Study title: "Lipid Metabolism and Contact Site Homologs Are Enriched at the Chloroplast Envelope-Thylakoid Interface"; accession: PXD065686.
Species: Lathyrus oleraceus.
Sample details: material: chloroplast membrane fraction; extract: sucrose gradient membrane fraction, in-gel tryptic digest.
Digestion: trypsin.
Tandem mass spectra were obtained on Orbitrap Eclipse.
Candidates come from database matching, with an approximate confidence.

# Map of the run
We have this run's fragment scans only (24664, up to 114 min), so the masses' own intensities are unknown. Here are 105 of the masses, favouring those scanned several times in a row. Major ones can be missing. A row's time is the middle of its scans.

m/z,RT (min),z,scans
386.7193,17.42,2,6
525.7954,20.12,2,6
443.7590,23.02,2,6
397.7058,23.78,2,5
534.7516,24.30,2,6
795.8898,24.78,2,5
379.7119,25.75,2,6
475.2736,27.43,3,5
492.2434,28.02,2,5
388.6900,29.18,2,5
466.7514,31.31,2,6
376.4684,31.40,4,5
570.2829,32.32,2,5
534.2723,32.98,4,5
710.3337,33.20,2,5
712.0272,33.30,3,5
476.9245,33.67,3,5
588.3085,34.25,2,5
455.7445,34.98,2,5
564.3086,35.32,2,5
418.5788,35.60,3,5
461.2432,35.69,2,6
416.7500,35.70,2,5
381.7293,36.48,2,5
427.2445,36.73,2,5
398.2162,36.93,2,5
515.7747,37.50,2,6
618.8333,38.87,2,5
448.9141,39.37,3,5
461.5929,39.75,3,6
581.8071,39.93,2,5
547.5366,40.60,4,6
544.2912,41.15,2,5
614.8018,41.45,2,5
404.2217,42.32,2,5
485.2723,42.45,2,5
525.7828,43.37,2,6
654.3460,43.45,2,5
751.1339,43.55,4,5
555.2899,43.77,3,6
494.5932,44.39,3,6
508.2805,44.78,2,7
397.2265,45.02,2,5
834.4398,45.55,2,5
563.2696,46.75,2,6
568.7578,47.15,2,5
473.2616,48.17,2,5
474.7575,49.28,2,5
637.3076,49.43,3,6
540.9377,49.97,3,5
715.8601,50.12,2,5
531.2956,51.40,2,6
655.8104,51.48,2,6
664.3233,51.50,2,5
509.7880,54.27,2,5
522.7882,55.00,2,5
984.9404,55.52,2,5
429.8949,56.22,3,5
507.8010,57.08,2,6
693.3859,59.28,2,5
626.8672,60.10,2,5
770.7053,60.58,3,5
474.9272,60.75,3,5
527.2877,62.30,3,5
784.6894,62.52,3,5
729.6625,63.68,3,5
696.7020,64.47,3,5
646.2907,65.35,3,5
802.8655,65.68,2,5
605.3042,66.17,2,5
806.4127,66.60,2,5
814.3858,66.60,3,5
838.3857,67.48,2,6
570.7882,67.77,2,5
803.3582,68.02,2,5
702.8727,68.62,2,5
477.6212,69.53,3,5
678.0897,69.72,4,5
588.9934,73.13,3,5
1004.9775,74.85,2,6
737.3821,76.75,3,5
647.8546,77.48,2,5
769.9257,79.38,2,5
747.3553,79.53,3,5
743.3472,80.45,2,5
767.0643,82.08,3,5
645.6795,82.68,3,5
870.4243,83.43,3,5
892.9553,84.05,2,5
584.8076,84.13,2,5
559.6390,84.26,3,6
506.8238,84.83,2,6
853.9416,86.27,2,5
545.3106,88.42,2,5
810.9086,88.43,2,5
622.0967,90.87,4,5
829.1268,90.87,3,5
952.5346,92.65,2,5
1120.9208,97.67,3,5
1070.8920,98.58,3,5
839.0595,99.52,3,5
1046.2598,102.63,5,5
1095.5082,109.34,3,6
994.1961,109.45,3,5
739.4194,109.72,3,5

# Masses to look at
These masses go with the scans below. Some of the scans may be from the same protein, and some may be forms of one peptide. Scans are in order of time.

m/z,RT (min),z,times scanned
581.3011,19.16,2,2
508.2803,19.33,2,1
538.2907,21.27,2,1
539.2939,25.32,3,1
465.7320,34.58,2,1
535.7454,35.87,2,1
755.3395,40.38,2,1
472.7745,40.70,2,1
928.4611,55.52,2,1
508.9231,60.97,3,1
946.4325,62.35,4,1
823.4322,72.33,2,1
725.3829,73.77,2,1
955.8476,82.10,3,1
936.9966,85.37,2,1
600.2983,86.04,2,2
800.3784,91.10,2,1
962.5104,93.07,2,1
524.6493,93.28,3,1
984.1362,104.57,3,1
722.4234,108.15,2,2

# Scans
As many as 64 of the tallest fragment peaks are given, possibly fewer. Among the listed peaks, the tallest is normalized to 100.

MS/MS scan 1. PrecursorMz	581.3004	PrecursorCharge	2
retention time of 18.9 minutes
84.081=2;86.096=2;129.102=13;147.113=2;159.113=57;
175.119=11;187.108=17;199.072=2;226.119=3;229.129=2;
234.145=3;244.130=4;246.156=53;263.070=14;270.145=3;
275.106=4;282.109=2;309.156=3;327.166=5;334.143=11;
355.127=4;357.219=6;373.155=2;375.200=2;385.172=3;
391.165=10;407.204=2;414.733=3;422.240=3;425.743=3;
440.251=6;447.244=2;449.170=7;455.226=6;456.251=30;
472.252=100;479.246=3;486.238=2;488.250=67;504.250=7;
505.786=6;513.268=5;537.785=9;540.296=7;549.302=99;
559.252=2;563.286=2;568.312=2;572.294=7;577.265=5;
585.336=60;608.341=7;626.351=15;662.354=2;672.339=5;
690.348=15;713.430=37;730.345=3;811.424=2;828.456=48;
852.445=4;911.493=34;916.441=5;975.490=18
Peptide: SVM(ox)DKLPEAR [99%]
Peak assignments: 472.252 y_4; 549.302 prec-CH4SO(2+); 488.250 y_8(2+); 585.336 y_5; 159.113 a_2; 246.156 y_2; 828.456 y_7; 713.430 y_6; 911.493 y_8-CH4SO; 456.251 y_8-CH4SO(2+); 975.490 y_8; 187.108 b_2; 690.348 b_6; 626.351 b_6-CH4SO; 263.070 int. M(ox)D; 175.119 y_1; 334.143 b_3; 391.165 int. M(ox)DK; 537.785 y_9(2+); 572.294 prec-H2O(2+); 504.250 int. M(ox)DKL; 449.170 b_4; 505.786 y_9-CH4SO(2+); 455.226 y_4-NH3; 357.219 y_6(2+); 916.441 b_8; 577.265 b_5; 513.268 b_5-CH4SO; 672.339 b_6-H2O; 244.130 int. DK; 852.445 b_8-CH4SO; 414.733 y_7(2+); 479.246 y_8-H2O(2+); 270.145 b_3-CH4SO; 385.172 b_4-CH4SO; 662.354 a_6; 375.200 y_3; 84.081 K-NH3 immonium; 811.424 y_7-NH3; 568.312 y_5-NH3; 229.129 y_2-NH3; 86.096 L/I immonium; 559.252 b_5-H2O

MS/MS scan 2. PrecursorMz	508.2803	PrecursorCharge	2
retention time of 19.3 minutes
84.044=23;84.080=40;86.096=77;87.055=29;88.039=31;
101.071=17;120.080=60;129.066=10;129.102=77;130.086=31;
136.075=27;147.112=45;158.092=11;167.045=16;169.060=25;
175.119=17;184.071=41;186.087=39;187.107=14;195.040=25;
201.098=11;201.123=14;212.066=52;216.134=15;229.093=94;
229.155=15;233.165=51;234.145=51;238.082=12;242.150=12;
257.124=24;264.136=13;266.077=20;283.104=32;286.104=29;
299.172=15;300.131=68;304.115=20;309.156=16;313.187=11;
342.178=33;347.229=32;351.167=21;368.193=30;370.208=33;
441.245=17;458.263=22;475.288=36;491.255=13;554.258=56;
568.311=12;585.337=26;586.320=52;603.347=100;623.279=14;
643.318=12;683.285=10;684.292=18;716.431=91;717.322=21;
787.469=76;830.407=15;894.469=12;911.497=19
Peptide: NNAIQQISK [99%]
Peak assignments: 603.347 y_5; 229.093 b_2; 716.431 y_6; 129.102 y_1-H2O; 86.096 L/I immonium; 787.469 y_7; 300.131 b_3; 586.320 y_5-NH3; 212.066 b_2-NH3; 234.145 y_2; 147.112 y_1; 84.080 K-NH3 immonium; 186.087 int. NA; 475.288 y_4; 370.208 int. IQQ; 283.104 b_3-NH3; 347.229 y_3; 130.086 y_1-NH3; 87.055 a_1; 585.337 y_5-H2O; 257.124 int. QQ; 84.044 Q-NH3 immonium; 458.263 y_4-NH3; 101.071 Q immonium; 441.245 int. AIQQ; 299.172 int. NAI; 216.134 y_2-H2O; 201.123 int. IS; 242.150 int. IQ; 158.092 int. NA-CO; 313.187 int. AIQ; 201.098 a_2

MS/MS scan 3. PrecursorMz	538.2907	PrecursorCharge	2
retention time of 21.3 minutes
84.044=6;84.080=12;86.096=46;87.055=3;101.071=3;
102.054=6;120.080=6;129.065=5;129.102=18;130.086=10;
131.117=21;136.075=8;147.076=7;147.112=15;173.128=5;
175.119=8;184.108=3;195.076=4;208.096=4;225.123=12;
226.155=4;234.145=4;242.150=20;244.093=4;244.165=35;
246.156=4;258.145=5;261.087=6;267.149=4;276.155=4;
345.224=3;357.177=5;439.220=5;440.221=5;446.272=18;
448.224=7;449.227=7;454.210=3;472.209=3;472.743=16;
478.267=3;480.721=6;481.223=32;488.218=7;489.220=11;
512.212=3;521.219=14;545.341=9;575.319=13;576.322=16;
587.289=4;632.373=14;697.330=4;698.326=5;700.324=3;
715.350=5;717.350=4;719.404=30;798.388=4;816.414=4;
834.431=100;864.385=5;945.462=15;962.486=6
Peptide: LQDSSVTVAR [99%]
Peak assignments: 834.431 y_8; 86.096 L/I immonium; 719.404 y_7; 242.150 b_2; 446.272 y_4; 472.743 y_9-H2O(2+); 945.462 y_9-NH3; 632.373 y_6; 225.123 b_2-NH3; 545.341 y_5; 175.119 y_1; 84.044 Q-NH3 immonium; 962.486 y_9; 357.177 b_3; 244.093 int. QD; 816.414 y_8-H2O; 246.156 y_2; 345.224 y_3; 101.071 Q immonium

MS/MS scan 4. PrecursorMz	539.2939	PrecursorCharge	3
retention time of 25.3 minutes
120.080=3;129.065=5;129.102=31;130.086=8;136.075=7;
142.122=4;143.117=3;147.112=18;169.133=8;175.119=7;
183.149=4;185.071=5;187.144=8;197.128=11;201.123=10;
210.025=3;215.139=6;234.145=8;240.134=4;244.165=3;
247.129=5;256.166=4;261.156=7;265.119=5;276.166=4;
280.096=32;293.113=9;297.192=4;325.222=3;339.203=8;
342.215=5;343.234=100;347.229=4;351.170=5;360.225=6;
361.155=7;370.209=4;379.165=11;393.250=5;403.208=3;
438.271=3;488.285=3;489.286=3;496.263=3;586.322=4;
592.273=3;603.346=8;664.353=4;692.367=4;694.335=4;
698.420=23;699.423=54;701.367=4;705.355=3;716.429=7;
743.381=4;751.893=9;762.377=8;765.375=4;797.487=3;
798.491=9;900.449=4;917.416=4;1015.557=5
Relative to scan 2, this peptide measures about 600.31 Da heavier. The peaks in common include that scan's y_1, y_2, y_3, y_5 and y_6. Shifted by that mass: scan 2's b_3 to 900.449 (b_8 here).
Peptide: LTEEKNNAIQQISK [99%]
Peak assignments: 129.102 y_1-H2O; 698.420 y_6-H2O; 147.112 y_1; 197.128 b_2-H2O; 751.893 y_13(2+); 234.145 y_2; 187.144 a_2; 603.346 y_5; 130.086 y_1-NH3; 716.429 y_6; 215.139 b_2; 1015.557 y_9; 701.367 y_12(2+); 900.449 b_8; 692.367 y_12-H2O(2+); 347.229 y_3; 743.381 y_13-NH3(2+); 586.322 y_5-NH3; 370.209 int. IQQ

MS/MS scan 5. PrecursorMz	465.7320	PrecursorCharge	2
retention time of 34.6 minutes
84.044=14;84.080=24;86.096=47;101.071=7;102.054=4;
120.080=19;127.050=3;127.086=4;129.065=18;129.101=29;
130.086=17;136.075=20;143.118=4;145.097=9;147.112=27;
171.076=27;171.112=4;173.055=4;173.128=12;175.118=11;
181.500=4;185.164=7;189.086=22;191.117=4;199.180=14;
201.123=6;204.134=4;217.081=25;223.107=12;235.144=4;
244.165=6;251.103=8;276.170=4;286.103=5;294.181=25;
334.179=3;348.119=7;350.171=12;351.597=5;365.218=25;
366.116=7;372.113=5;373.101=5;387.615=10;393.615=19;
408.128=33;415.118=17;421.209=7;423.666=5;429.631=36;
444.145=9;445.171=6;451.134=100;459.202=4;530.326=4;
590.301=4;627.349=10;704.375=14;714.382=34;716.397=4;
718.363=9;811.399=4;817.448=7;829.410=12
Peptide: TDSYVAFK [99%]
Peak assignments: 714.382 y_6; 129.101 y_1-H2O; 147.112 y_1; 365.218 y_3; 217.081 b_2; 294.181 y_2; 84.080 K-NH3 immonium; 189.086 a_2; 136.075 Y immonium; 120.080 F immonium; 130.086 y_1-NH3; 829.410 y_7; 350.171 int. SYV; 627.349 y_5; 421.209 int. SYVA; 286.103 b_3-H2O; 811.399 y_7-H2O; 276.170 y_2-H2O

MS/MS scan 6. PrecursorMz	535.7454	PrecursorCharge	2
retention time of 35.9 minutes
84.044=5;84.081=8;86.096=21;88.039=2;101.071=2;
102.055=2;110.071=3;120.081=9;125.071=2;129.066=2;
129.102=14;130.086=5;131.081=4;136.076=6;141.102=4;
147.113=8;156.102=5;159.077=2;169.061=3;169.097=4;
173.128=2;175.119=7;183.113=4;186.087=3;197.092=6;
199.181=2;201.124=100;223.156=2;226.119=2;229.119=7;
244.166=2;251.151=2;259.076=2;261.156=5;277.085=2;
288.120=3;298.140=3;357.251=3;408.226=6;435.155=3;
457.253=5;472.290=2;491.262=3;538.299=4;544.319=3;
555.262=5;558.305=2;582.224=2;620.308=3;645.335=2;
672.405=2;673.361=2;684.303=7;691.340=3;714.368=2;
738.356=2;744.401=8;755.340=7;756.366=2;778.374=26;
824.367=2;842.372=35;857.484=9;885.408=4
Peptide: DISAEM(ox)FNK [99%]
Peak assignments: 201.124 a_2; 842.372 y_7; 778.374 y_7-CH4SO; 86.096 L/I immonium; 129.102 y_1-H2O; 120.081 F immonium; 84.081 K-NH3 immonium; 147.113 y_1; 684.303 y_5; 755.340 y_6; 229.119 b_2; 408.226 y_3; 130.086 y_1-NH3; 555.262 y_4; 261.156 y_2; 84.044 E-H2O immonium; 131.081 int. SA-CO; 691.340 y_6-CH4SO; 298.140 b_3-H2O; 435.155 int. SAEM(ox); 620.308 y_5-CH4SO; 491.262 y_4-CH4SO; 288.120 int. SAE; 159.077 int. SA; 88.039 a_1; 277.085 int. EM(ox); 824.367 y_7-H2O; 102.055 E immonium; 259.076 int. EM(ox)-H2O

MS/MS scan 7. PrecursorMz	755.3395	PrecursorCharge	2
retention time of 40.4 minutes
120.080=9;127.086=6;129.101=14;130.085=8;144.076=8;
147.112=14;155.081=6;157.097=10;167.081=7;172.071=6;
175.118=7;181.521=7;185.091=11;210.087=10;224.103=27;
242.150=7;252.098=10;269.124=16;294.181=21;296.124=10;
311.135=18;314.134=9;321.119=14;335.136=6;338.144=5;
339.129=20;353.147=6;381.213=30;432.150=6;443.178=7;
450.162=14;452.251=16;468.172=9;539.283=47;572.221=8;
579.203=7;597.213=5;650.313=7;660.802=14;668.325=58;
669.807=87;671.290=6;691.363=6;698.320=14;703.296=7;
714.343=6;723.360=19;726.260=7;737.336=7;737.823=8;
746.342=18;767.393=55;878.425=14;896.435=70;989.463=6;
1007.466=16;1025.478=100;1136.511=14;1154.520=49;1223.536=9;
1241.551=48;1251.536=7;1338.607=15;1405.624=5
Peptide: NGPSEEEVESASFK [99%]
Peak assignments: 1025.478 y_9; 669.807 y_12(2+); 896.435 y_8; 668.325 y_6; 767.393 y_7; 1154.520 y_10; 1241.551 y_11; 539.283 y_5; 381.213 y_3; 294.181 y_2; 339.129 b_4-NH3; 1007.466 y_9-H2O; 452.251 y_4; 269.124 b_3; 1338.607 y_12; 147.112 y_1; 698.320 y_13(2+); 878.425 y_8-H2O; 660.802 y_12-H2O(2+); 1136.511 y_10-H2O; 129.101 y_1-H2O; 185.091 int. PS; 157.097 int. PS-CO; 296.124 int. PSE-H2O; 252.098 b_3-NH3; 1223.536 y_11-H2O; 468.172 b_5-NH3; 120.080 F immonium; 314.134 int. PSE; 572.221 int. PSEEE; 144.076 a_2; 130.085 y_1-NH3; 443.178 int. PSEE; 167.081 int. PS-H2O; 650.313 y_6-H2O; 726.260 b_7-NH3; 172.071 b_2; 127.086 int. GP-CO; 671.290 int. PSEEEV; 155.081 int. GP; 597.213 b_6-NH3; 338.144 b_4-H2O

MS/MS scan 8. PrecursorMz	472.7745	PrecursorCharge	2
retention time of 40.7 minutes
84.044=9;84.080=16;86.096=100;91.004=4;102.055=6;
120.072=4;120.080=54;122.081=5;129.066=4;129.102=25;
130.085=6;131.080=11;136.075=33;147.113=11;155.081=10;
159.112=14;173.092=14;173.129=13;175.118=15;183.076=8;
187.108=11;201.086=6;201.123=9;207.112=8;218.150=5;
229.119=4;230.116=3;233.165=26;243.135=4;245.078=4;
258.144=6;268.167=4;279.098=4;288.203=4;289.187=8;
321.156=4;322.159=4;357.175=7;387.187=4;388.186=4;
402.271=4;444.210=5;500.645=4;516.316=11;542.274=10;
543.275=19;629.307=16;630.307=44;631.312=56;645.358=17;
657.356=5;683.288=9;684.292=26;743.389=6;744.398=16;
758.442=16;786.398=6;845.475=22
Peptide: VSLENIAAK [99%]
Peak assignments: 86.096 L/I immonium; 129.102 y_1-H2O; 845.475 y_8; 543.275 b_5; 645.358 y_6; 758.442 y_7; 84.080 K-NH3 immonium; 159.112 a_2; 516.316 y_5; 147.113 y_1; 187.108 b_2; 84.044 E-H2O immonium; 201.123 y_2-NH3; 289.187 y_3; 357.175 int. LEN; 130.085 y_1-NH3; 102.055 E immonium; 218.150 y_2; 444.210 int. SLEN; 402.271 y_4

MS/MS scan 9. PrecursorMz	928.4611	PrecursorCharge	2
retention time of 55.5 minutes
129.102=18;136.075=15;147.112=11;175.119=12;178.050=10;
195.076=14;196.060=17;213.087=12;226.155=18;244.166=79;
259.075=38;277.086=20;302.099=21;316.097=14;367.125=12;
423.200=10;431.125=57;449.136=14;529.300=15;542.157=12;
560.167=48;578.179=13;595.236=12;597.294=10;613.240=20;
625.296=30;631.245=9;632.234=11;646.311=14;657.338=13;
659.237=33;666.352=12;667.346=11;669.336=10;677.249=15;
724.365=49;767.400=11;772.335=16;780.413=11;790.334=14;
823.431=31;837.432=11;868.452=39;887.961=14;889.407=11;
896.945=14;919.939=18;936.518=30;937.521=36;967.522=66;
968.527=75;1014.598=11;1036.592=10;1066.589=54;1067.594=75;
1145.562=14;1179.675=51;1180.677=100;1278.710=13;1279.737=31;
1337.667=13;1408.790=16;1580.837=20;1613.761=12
Peptide: EM(ox)GDEVLVVTTHEGVPK [99%]
Peak assignments: 244.166 y_2; 968.527 y_9 13C; 967.522 y_9; 431.125 b_4-H2O; 1066.589 y_10; 1179.675 y_11; 560.167 b_5-H2O; 868.452 y_8; 259.075 b_2-H2O; 659.237 b_6-H2O; 302.099 int. GDE; 277.086 b_2; 129.102 y_1-H2O; 919.939 prec-NH3(2+); 226.155 y_2-H2O; 677.249 b_6; 529.300 y_5; 316.097 b_3-H2O; 449.136 b_4; 790.334 b_7; 578.179 b_5; 213.087 b_2-CH4SO; 666.352 y_6; 889.407 b_8; 147.112 y_1; 767.400 y_7; 423.200 int. HEGV

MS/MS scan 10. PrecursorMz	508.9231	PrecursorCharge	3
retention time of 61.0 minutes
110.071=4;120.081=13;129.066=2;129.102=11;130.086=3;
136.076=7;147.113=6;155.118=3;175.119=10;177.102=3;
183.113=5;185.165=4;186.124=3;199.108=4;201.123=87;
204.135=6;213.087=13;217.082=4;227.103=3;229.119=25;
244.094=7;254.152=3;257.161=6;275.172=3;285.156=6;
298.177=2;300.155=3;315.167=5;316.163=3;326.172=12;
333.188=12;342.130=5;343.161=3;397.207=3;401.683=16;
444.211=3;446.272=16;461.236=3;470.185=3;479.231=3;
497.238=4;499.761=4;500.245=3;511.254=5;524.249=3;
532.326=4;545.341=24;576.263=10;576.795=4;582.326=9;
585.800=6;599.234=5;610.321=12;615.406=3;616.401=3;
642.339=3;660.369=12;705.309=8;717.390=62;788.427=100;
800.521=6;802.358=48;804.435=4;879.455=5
Peptide: AGGVPDIIPEDQEGK [99%]
Peak assignments: 802.358 y_7; 401.683 y_7(2+); 610.321 b_7; 129.102 y_1-H2O; 576.263 y_5; 582.326 a_7; 705.309 y_6; 285.156 b_4; 257.161 a_4; 204.135 y_2; 147.113 y_1; 315.167 y_3-H2O; 497.238 b_6; 444.211 y_4-NH3; 130.086 y_1-NH3; 461.236 y_4; 186.124 y_2-H2O; 129.066 b_2

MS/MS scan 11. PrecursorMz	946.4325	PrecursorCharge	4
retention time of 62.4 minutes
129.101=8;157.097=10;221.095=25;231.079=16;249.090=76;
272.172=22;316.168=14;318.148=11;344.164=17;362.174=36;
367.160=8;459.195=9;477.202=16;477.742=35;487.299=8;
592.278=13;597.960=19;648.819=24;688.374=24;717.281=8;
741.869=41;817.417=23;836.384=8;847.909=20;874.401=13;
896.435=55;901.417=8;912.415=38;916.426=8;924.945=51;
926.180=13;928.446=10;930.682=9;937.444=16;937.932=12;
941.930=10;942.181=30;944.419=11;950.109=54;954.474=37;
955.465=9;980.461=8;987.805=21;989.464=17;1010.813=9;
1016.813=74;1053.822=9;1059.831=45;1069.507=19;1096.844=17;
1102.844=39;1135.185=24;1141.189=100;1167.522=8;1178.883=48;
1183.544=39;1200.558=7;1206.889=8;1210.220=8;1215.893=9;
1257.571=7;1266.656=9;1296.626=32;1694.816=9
Peptide: M(ox)TIDEESLLNNRDEEEGPPDSVLNDHESNSKPR [99%]
Peak assignments: 1141.189 y_30(3+); 249.090 b_2; 1016.813 y_27(3+); 896.435 y_16(2+); 950.109 y_25(3+); 924.945 y_17(2+); 1178.883 y_31(3+); 1059.831 y_28(3+); 741.869 y_13(2+); 1183.544 y_10; 1102.844 y_29(3+); 912.415 y_24(3+); 954.474 y_8; 362.174 b_3; 477.742 y_8(2+); 1296.626 y_11; 942.181 prec-NH3(4+); 221.095 a_2; 688.374 y_6; 648.819 y_11(2+); 817.417 y_7; 272.172 y_2; 987.805 y_26(3+); 847.909 y_15(2+); 597.960 y_16(3+); 1069.507 y_9; 344.164 b_3-H2O; 989.464 y_18(2+); 937.444 y_8-NH3; 477.202 b_4; 231.079 b_2-H2O; 874.401 y_23(3+); 592.278 y_10(2+); 941.930 prec-H2O(4+); 1694.816 y_15; 459.195 b_4-H2O; 916.426 y_17-NH3(2+); 717.281 b_6-H2O; 367.160 int. GPPD; 980.461 y_18-H2O(2+); 836.384 y_22(3+); 487.299 y_4

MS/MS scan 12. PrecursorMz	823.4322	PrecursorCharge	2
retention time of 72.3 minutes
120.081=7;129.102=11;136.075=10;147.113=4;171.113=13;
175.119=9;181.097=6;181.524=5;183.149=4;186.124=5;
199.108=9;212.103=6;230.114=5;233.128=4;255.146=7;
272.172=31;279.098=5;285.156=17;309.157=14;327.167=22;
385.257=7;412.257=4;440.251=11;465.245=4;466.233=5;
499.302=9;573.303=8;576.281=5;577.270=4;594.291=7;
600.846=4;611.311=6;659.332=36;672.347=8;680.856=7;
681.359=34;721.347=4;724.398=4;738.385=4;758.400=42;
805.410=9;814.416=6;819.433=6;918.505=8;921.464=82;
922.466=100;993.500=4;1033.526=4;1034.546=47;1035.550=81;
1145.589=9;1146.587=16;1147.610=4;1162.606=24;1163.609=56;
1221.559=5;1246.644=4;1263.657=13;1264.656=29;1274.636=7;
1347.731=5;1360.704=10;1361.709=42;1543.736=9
Peptide: LGNPTQLYVC(cam)NLPR picked at isotope +1 [99%]
Peak assignments: 922.466 y_7 13C; 921.464 y_7; 1035.550 y_8 13C; 1163.609 y_9 13C; 1034.546 y_8; 758.400 y_6; 1361.709 y_11 13C; 659.332 y_5; 681.359 y_11(2+) 13C; 272.172 y_2; 1264.656 y_10 13C; 1162.606 y_9; 327.167 int. PTQ; 285.156 b_3; 1146.587 y_9-NH3 13C; 309.157 int. PTQ-H2O; 1263.657 y_10; 171.113 b_2; 440.251 int. PTQL; 1360.704 y_11; 136.075 Y immonium; 199.108 int. PT; 499.302 y_4; 175.119 y_1; 1145.589 y_9-NH3; 672.347 y_11-NH3(2+); 594.291 b_6-NH3; 255.146 y_2-NH3; 680.856 y_11(2+); 385.257 y_3; 611.311 b_6; 814.416 prec-NH3(2+); 212.103 int. NP; 181.097 int. PT-H2O; 230.114 int. TQ; 466.233 b_5-NH3; 724.398 b_7; 465.245 b_5-H2O

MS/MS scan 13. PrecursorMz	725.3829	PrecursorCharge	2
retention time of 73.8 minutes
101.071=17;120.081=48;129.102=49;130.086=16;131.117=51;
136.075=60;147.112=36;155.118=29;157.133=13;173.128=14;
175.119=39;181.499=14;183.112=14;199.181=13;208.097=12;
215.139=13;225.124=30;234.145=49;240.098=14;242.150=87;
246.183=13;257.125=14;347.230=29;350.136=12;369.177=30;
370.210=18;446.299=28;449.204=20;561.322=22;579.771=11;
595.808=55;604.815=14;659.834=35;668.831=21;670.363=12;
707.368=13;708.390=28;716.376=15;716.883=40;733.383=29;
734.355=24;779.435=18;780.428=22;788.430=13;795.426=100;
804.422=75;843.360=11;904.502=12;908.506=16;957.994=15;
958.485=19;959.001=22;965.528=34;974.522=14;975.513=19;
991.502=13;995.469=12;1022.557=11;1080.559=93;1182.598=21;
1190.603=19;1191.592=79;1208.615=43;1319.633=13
Peptide: LQQN(deam)GISFDVISK [99%]
Peak assignments: 795.426 y_7; 1080.559 y_10; 242.150 b_2; 1191.592 y_11-NH3; 595.808 y_11-H2O(2+); 129.102 y_1-H2O; 234.145 y_2; 120.081 F immonium; 1208.615 y_11; 716.883 prec-NH3(2+); 147.112 y_1; 659.834 y_12-H2O(2+); 965.528 y_9; 225.124 b_2-NH3; 347.230 y_3; 708.390 y_6; 446.299 y_4; 561.322 y_5; 668.831 y_12(2+); 449.204 int. SFDV; 1190.603 y_11-H2O; 370.210 b_3; 101.071 Q immonium; 130.086 y_1-NH3; 908.506 y_8; 716.376 prec-H2O(2+); 257.125 int. QQ; 604.815 y_11(2+); 1319.633 y_12-NH3; 350.136 int. SFD

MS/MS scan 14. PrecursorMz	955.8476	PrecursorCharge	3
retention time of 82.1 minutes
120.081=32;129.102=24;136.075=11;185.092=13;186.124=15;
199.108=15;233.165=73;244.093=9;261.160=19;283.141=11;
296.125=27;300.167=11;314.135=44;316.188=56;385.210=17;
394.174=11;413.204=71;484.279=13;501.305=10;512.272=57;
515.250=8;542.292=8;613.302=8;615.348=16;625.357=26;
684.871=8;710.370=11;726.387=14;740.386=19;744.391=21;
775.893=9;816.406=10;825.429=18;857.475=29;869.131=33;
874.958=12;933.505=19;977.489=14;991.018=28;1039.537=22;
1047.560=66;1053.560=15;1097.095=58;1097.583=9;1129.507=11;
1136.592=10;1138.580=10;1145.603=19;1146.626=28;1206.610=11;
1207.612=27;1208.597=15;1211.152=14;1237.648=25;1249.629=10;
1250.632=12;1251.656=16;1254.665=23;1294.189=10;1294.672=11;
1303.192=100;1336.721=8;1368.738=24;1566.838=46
Peptide: IFPSEVVIDNGKPTPSEVVIENGKPTV [99%]
Peak assignments: 1303.192 y_25(2+); 233.165 a_2; 413.204 int. PSEV; 1047.560 y_20(2+); 1097.095 y_21(2+); 512.272 int. PSEVV; 316.188 y_3; 1566.838 y_15; 314.135 int. PSE; 869.131 y_25(3+); 120.081 F immonium; 857.475 y_8; 991.018 y_19(2+); 1146.626 y_22(2+); 296.125 int. PSE-H2O; 625.357 int. PSEVVI; 1368.738 y_13; 1254.665 y_24(2+); 744.391 y_7; 933.505 y_18(2+); 261.160 b_2; 615.348 y_6; 186.124 int. GK; 199.108 int. PT; 726.387 y_7-H2O; 1211.152 y_23(2+); 185.092 int. PS; 484.279 y_5-NH3; 300.167 int. NGK; 1294.672 y_25-NH3(2+); 1294.189 y_25-H2O(2+); 501.305 y_5; 244.093 int. EN; 684.871 y_13(2+)

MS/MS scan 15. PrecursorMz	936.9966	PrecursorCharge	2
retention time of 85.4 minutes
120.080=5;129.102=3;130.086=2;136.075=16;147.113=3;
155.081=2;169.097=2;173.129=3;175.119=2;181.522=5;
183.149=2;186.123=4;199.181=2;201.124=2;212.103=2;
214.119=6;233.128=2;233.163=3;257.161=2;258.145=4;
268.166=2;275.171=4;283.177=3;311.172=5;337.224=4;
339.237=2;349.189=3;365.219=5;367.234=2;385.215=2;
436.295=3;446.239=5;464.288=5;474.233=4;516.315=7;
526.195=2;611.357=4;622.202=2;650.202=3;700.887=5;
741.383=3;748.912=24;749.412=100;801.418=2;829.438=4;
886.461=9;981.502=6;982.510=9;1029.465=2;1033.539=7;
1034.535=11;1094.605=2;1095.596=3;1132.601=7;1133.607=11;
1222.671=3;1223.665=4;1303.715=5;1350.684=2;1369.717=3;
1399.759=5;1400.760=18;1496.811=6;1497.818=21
Peptide: GGVYPPGIVFGPTDLQQK [99%]
Peak assignments: 748.912 y_14(2+); 136.075 Y immonium; 886.461 y_8; 1033.539 y_9; 516.315 y_4; 1132.601 y_10; 1496.811 y_14; 214.119 b_3; 1399.759 y_13; 446.239 a_5; 365.219 int. PPGI; 464.288 int. PPGIV; 120.080 F immonium; 611.357 int. PPGIVF; 829.438 y_7; 275.171 y_2; 474.233 b_5; 186.123 a_3; 258.145 y_2-NH3; 741.383 b_8; 129.102 y_1-H2O; 147.113 y_1; 257.161 y_2-H2O; 268.166 int. PGI; 130.086 y_1-NH3; 367.234 int. PGIV

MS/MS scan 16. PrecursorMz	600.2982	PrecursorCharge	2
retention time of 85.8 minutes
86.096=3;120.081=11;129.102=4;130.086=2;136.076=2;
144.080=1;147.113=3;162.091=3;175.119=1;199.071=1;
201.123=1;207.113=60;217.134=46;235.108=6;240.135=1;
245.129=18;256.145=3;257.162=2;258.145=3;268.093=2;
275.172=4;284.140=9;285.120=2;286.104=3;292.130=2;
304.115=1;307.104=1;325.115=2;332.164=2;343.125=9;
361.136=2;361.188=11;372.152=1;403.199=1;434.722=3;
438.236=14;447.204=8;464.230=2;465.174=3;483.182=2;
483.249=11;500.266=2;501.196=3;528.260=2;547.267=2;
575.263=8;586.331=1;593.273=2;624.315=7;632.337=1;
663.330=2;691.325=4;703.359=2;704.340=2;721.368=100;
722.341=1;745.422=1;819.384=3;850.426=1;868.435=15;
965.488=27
Peptide: SFPFPWYQK [99%]
Peak assignments: 721.368 y_5; 207.113 a_2; 217.134 int. FP-CO; 965.488 y_7; 245.129 int. FP; 868.435 y_6; 438.236 y_3; 120.081 F immonium; 361.188 y_5(2+); 483.249 y_7(2+); 284.140 int. PW; 447.204 int. PWY; 575.263 int. PWYQ; 624.315 y_4; 235.108 b_2; 691.325 int. PFPWY; 275.172 y_2; 129.102 y_1-H2O; 434.722 y_6(2+); 256.145 int. PW-CO; 147.113 y_1; 258.145 y_2-NH3; 819.384 int. PFPWYQ; 292.130 int. YQ; 528.260 int. PFPW; 704.340 y_5-NH3; 136.076 Y immonium; 332.164 b_3; 257.162 y_2-H2O; 130.086 y_1-NH3

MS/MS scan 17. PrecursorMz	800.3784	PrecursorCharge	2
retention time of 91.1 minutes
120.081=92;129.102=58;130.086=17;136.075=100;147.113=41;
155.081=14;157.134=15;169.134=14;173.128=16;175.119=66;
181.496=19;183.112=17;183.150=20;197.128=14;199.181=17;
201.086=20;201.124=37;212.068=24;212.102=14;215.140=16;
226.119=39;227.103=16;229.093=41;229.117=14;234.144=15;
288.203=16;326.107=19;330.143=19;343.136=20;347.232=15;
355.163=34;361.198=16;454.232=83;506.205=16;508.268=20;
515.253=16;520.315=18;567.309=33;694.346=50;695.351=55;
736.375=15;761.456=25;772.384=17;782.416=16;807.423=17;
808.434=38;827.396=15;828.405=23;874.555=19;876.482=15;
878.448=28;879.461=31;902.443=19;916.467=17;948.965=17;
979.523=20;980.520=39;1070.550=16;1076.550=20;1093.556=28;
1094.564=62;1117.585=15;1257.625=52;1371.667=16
Peptide: NNNYNTAIWFWR picked at isotope +1 [98%]
Peak assignments: 136.075 Y immonium; 120.081 F immonium; 175.119 y_1; 1094.564 y_8 13C; 695.351 y_4 13C; 694.346 y_4; 229.093 b_2; 980.520 y_7 13C; 1093.556 y_8; 212.068 b_2-NH3; 508.268 y_3; 343.136 b_3; 979.523 y_7; 326.107 b_3-NH3; 807.423 y_5; 361.198 y_2

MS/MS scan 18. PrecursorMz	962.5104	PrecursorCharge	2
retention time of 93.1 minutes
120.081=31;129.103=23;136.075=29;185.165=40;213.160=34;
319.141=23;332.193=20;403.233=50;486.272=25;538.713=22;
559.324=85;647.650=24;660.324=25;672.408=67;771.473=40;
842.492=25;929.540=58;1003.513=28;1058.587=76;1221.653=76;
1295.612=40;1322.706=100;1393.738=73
Peptide: IVGNFATYESAVLGVANAK [99%]
Peak assignments: 1322.706 y_13; 559.324 y_6; 1058.587 y_11; 1221.653 y_12; 1393.738 y_14; 672.408 y_7; 929.540 y_10; 403.233 y_4; 771.473 y_8; 185.165 a_2; 213.160 b_2; 120.081 F immonium; 136.075 Y immonium; 319.141 int. GNF; 129.103 y_1-H2O; 332.193 y_3

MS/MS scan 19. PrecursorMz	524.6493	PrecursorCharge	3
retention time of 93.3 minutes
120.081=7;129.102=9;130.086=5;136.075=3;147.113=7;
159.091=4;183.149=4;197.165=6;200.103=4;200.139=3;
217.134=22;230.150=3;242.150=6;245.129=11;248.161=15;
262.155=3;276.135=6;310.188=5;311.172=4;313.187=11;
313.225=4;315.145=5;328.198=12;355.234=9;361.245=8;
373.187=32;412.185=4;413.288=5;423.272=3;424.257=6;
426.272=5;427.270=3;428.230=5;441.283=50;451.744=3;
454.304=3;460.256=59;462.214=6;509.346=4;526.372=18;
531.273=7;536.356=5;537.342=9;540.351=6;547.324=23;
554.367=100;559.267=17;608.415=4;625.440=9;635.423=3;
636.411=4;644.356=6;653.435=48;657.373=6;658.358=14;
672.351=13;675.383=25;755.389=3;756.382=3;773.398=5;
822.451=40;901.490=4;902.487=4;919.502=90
Peptide: KAQLLVPFQWLTK [99%]
Peak assignments: 554.367 b_5; 919.502 y_7; 460.256 y_7(2+); 441.283 b_4; 653.435 b_6; 822.451 y_6; 373.187 int. PFQ; 675.383 y_5; 547.324 y_4; 217.134 int. PF-CO; 526.372 a_5; 559.267 int. PFQW; 248.161 y_2; 658.358 y_5-NH3; 672.351 int. PFQWL; 328.198 b_3; 245.129 int. PF; 313.187 int. AQL; 625.440 a_6; 129.102 y_1-H2O; 355.234 int. QLL; 537.342 b_5-NH3; 361.245 y_3; 147.113 y_1; 120.081 F immonium; 657.373 y_5-H2O; 242.150 int. QL; 276.135 int. FQ; 462.214 int. FQW; 424.257 b_4-NH3; 426.272 int. AQLL; 413.288 a_4; 536.356 b_5-H2O; 428.230 int. QWL; 773.398 int. PFQWLT; 130.086 y_1-NH3; 315.145 int. QW; 310.188 b_3-H2O; 200.103 int. AQ; 902.487 y_7-H2O 13C; 159.091 W immonium; 311.172 b_3-NH3; 901.490 y_7-H2O; 636.411 b_6-NH3; 200.139 b_2; 454.304 int. QLLV; 230.150 y_2-H2O; 635.423 b_6-H2O; 451.744 y_7-NH3(2+); 423.272 b_4-H2O

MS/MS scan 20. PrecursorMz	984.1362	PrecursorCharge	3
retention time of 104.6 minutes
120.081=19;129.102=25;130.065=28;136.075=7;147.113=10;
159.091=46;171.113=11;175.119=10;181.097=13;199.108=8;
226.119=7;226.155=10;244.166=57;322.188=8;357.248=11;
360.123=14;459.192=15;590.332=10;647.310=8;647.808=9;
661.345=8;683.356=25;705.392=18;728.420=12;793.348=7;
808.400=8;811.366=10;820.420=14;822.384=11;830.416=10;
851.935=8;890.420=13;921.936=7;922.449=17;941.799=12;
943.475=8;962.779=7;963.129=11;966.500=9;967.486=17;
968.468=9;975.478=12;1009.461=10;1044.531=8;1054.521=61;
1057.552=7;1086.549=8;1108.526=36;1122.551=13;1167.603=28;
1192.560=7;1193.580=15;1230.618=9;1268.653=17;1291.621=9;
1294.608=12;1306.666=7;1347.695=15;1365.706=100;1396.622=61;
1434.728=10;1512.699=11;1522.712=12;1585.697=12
Peptide: KVTNFAM(ox)GGWWSGM(ox)PTLSFDNSFLPK [99%]
Peak assignments: 1365.706 y_12; 1054.521 y_9; 244.166 y_2; 159.091 W immonium; 1108.526 b_10; 1167.603 y_10; 129.102 y_1-H2O; 683.356 y_12(2+); 120.081 F immonium; 705.392 y_6; 922.449 b_9; 967.486 y_8; 1268.653 y_11; 1347.695 y_12-H2O; 820.420 y_7; 181.097 int. PT-H2O; 1294.608 b_11; 1585.697 b_14; 357.248 y_3; 171.113 int. PT-CO; 590.332 b_5; 147.113 y_1; 226.155 y_2-H2O; 647.808 b_11(2+); 808.400 b_7; 1044.531 b_10-CH4SO; 199.108 int. PT; 921.936 y_16(2+); 793.348 b_14(2+)

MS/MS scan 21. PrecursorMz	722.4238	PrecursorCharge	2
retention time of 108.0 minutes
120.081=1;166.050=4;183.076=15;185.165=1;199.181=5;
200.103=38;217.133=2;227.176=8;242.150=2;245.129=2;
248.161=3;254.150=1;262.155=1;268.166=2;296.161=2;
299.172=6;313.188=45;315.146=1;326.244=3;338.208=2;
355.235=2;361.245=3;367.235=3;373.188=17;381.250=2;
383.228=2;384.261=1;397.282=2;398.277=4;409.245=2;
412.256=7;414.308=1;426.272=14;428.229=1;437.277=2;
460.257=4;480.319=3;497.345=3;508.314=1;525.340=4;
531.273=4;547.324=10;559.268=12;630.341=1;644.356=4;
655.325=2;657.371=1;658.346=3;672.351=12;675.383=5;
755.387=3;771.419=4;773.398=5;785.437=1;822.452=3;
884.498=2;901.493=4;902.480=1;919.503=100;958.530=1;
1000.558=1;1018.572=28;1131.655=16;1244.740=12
Against scan 19, this peptide measures about 128.09 Da lighter. Recurring here: scan 19's y_2, y_3, y_4, y_5, y_6, y_7 and y_7(2+). Shifted by that mass: scan 19's b_3 to 200.103 (b_2 here), b_4 to 313.188 (b_3 here), b_5 to 426.272 (b_4 here), b_6 to 525.340 (b_5 here).
Peptide: AQLLVPFQWLTK [99%]
Peak assignments: 919.503 y_7; 313.188 b_3; 200.103 b_2; 1018.572 y_8; 373.188 int. PFQ; 1131.655 y_9; 183.076 b_2-NH3; 426.272 b_4; 672.351 int. PFQWL; 559.268 int. PFQW; 1244.740 y_10; 547.324 y_4; 227.176 int. LL; 199.181 int. LL-CO; 675.383 y_5; 773.398 int. PFQWLT; 398.277 a_4; 460.257 y_7(2+); 525.340 b_5; 901.493 y_7-H2O; 822.452 y_6; 326.244 int. LLV; 248.161 y_2; 497.345 a_5; 361.245 y_3; 355.235 int. QLL; 296.161 b_3-NH3; 242.150 int. QL; 245.129 int. PF; 217.133 int. PF-CO; 409.245 b_4-NH3; 902.480 y_7-NH3; 1000.558 y_8-H2O; 120.081 F immonium; 428.229 int. QWL; 315.146 int. QW; 657.371 y_5-H2O; 508.314 b_5-NH3

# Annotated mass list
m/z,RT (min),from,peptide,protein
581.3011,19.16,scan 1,SVM(ox)DKLPEAR,Sulfoquinovosyl transferase sqd2 (A0A9D4VZ11)
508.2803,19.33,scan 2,NNAIQQISK,Vesicle-associated protein 1-2 (A0A9D4XCE5)
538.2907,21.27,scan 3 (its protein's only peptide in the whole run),LQDSSVTVAR,NAD(+) kinase (A0A9D4W3B1) (rests on one peptide)
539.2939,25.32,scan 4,LTEEKNNAIQQISK,Vesicle-associated protein 1-2 (A0A9D4XCE5)
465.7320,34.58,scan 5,TDSYVAFK,Vesicle-associated protein 1-2 (A0A9D4XCE5)
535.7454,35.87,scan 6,DISAEM(ox)FNK,Vesicle-associated protein 1-2 (A0A9D4XCE5)
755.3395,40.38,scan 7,NGPSEEEVESASFK,Saccharopine dehydrogenase NADP binding domain-containing protein (A0A9D5B6X3)
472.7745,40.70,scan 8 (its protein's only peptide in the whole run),VSLENIAAK,shikimate kinase (A0A9D4VIN7) (rests on one peptide)
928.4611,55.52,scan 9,EM(ox)GDEVLVVTTHEGVPK,Sulfoquinovosyl transferase sqd2 (A0A9D4VZ11)
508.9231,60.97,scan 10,AGGVPDIIPEDQEGK,Sulfoquinovosyl transferase sqd2 (A0A9D4VZ11)
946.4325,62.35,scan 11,M(ox)TIDEESLLNNRDEEEGPPDSVLNDHESNSKPR,Sulfoquinovosyl transferase sqd2 (A0A9D4VZ11)
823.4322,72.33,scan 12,LGNPTQLYVC(cam)NLPR picked at isotope +1,RRM domain-containing protein (A0A9D5AYW5)
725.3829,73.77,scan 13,LQQN(deam)GISFDVISK,Saccharopine dehydrogenase NADP binding domain-containing protein (A0A9D5B6X3)
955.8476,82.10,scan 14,IFPSEVVIDNGKPTPSEVVIENGKPTV,Sulfoquinovosyl transferase sqd2 (A0A9D4VZ11)
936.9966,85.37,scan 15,GGVYPPGIVFGPTDLQQK,Saccharopine dehydrogenase NADP binding domain-containing protein (A0A9D5B6X3)
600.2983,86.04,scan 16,SFPFPWYQK,Sulfoquinovosyl transferase sqd2 (A0A9D4VZ11)
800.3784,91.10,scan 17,NNNYNTAIWFWR picked at isotope +1,Sulfoquinovosyl transferase sqd2 (A0A9D4VZ11)
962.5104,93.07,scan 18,IVGNFATYESAVLGVANAK,Saccharopine dehydrogenase NADP binding domain-containing protein (A0A9D5B6X3)
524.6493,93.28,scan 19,KAQLLVPFQWLTK,Sulfoquinovosyl transferase sqd2 (A0A9D4VZ11)
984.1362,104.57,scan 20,KVTNFAM(ox)GGWWSGM(ox)PTLSFDNSFLPK,Rhodanese-like domain-containing protein 11 (A0A9D4WSS5)
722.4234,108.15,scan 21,AQLLVPFQWLTK,Sulfoquinovosyl transferase sqd2 (A0A9D4VZ11)

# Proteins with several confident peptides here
- Scans 1, 9, 10, 11, 14, 16, 17, 19 and 21: 9 peptides of Sulfoquinovosyl transferase sqd2 (KIW84_076735, A0A9D4VZ11). These scans cover residues 84-116, 146-162, 174-182, 340-349, 420-434, 486-497, 500-512 and 514-540 of its 540 residues.
- Scans 2, 4, 5 and 6: 4 peptides of Vesicle-associated protein 1-2 (KIW84_042203, A0A9D4XCE5). These scans cover residues 34-41, 102-110 and 187-200 of its 241 residues.
- Scans 7, 13, 15 and 18: 4 peptides of Saccharopine dehydrogenase NADP binding domain-containing protein (KIW84_036051, A0A9D5B6X3). These scans cover residues 189-207, 346-359 and 419-449 of its 454 residues.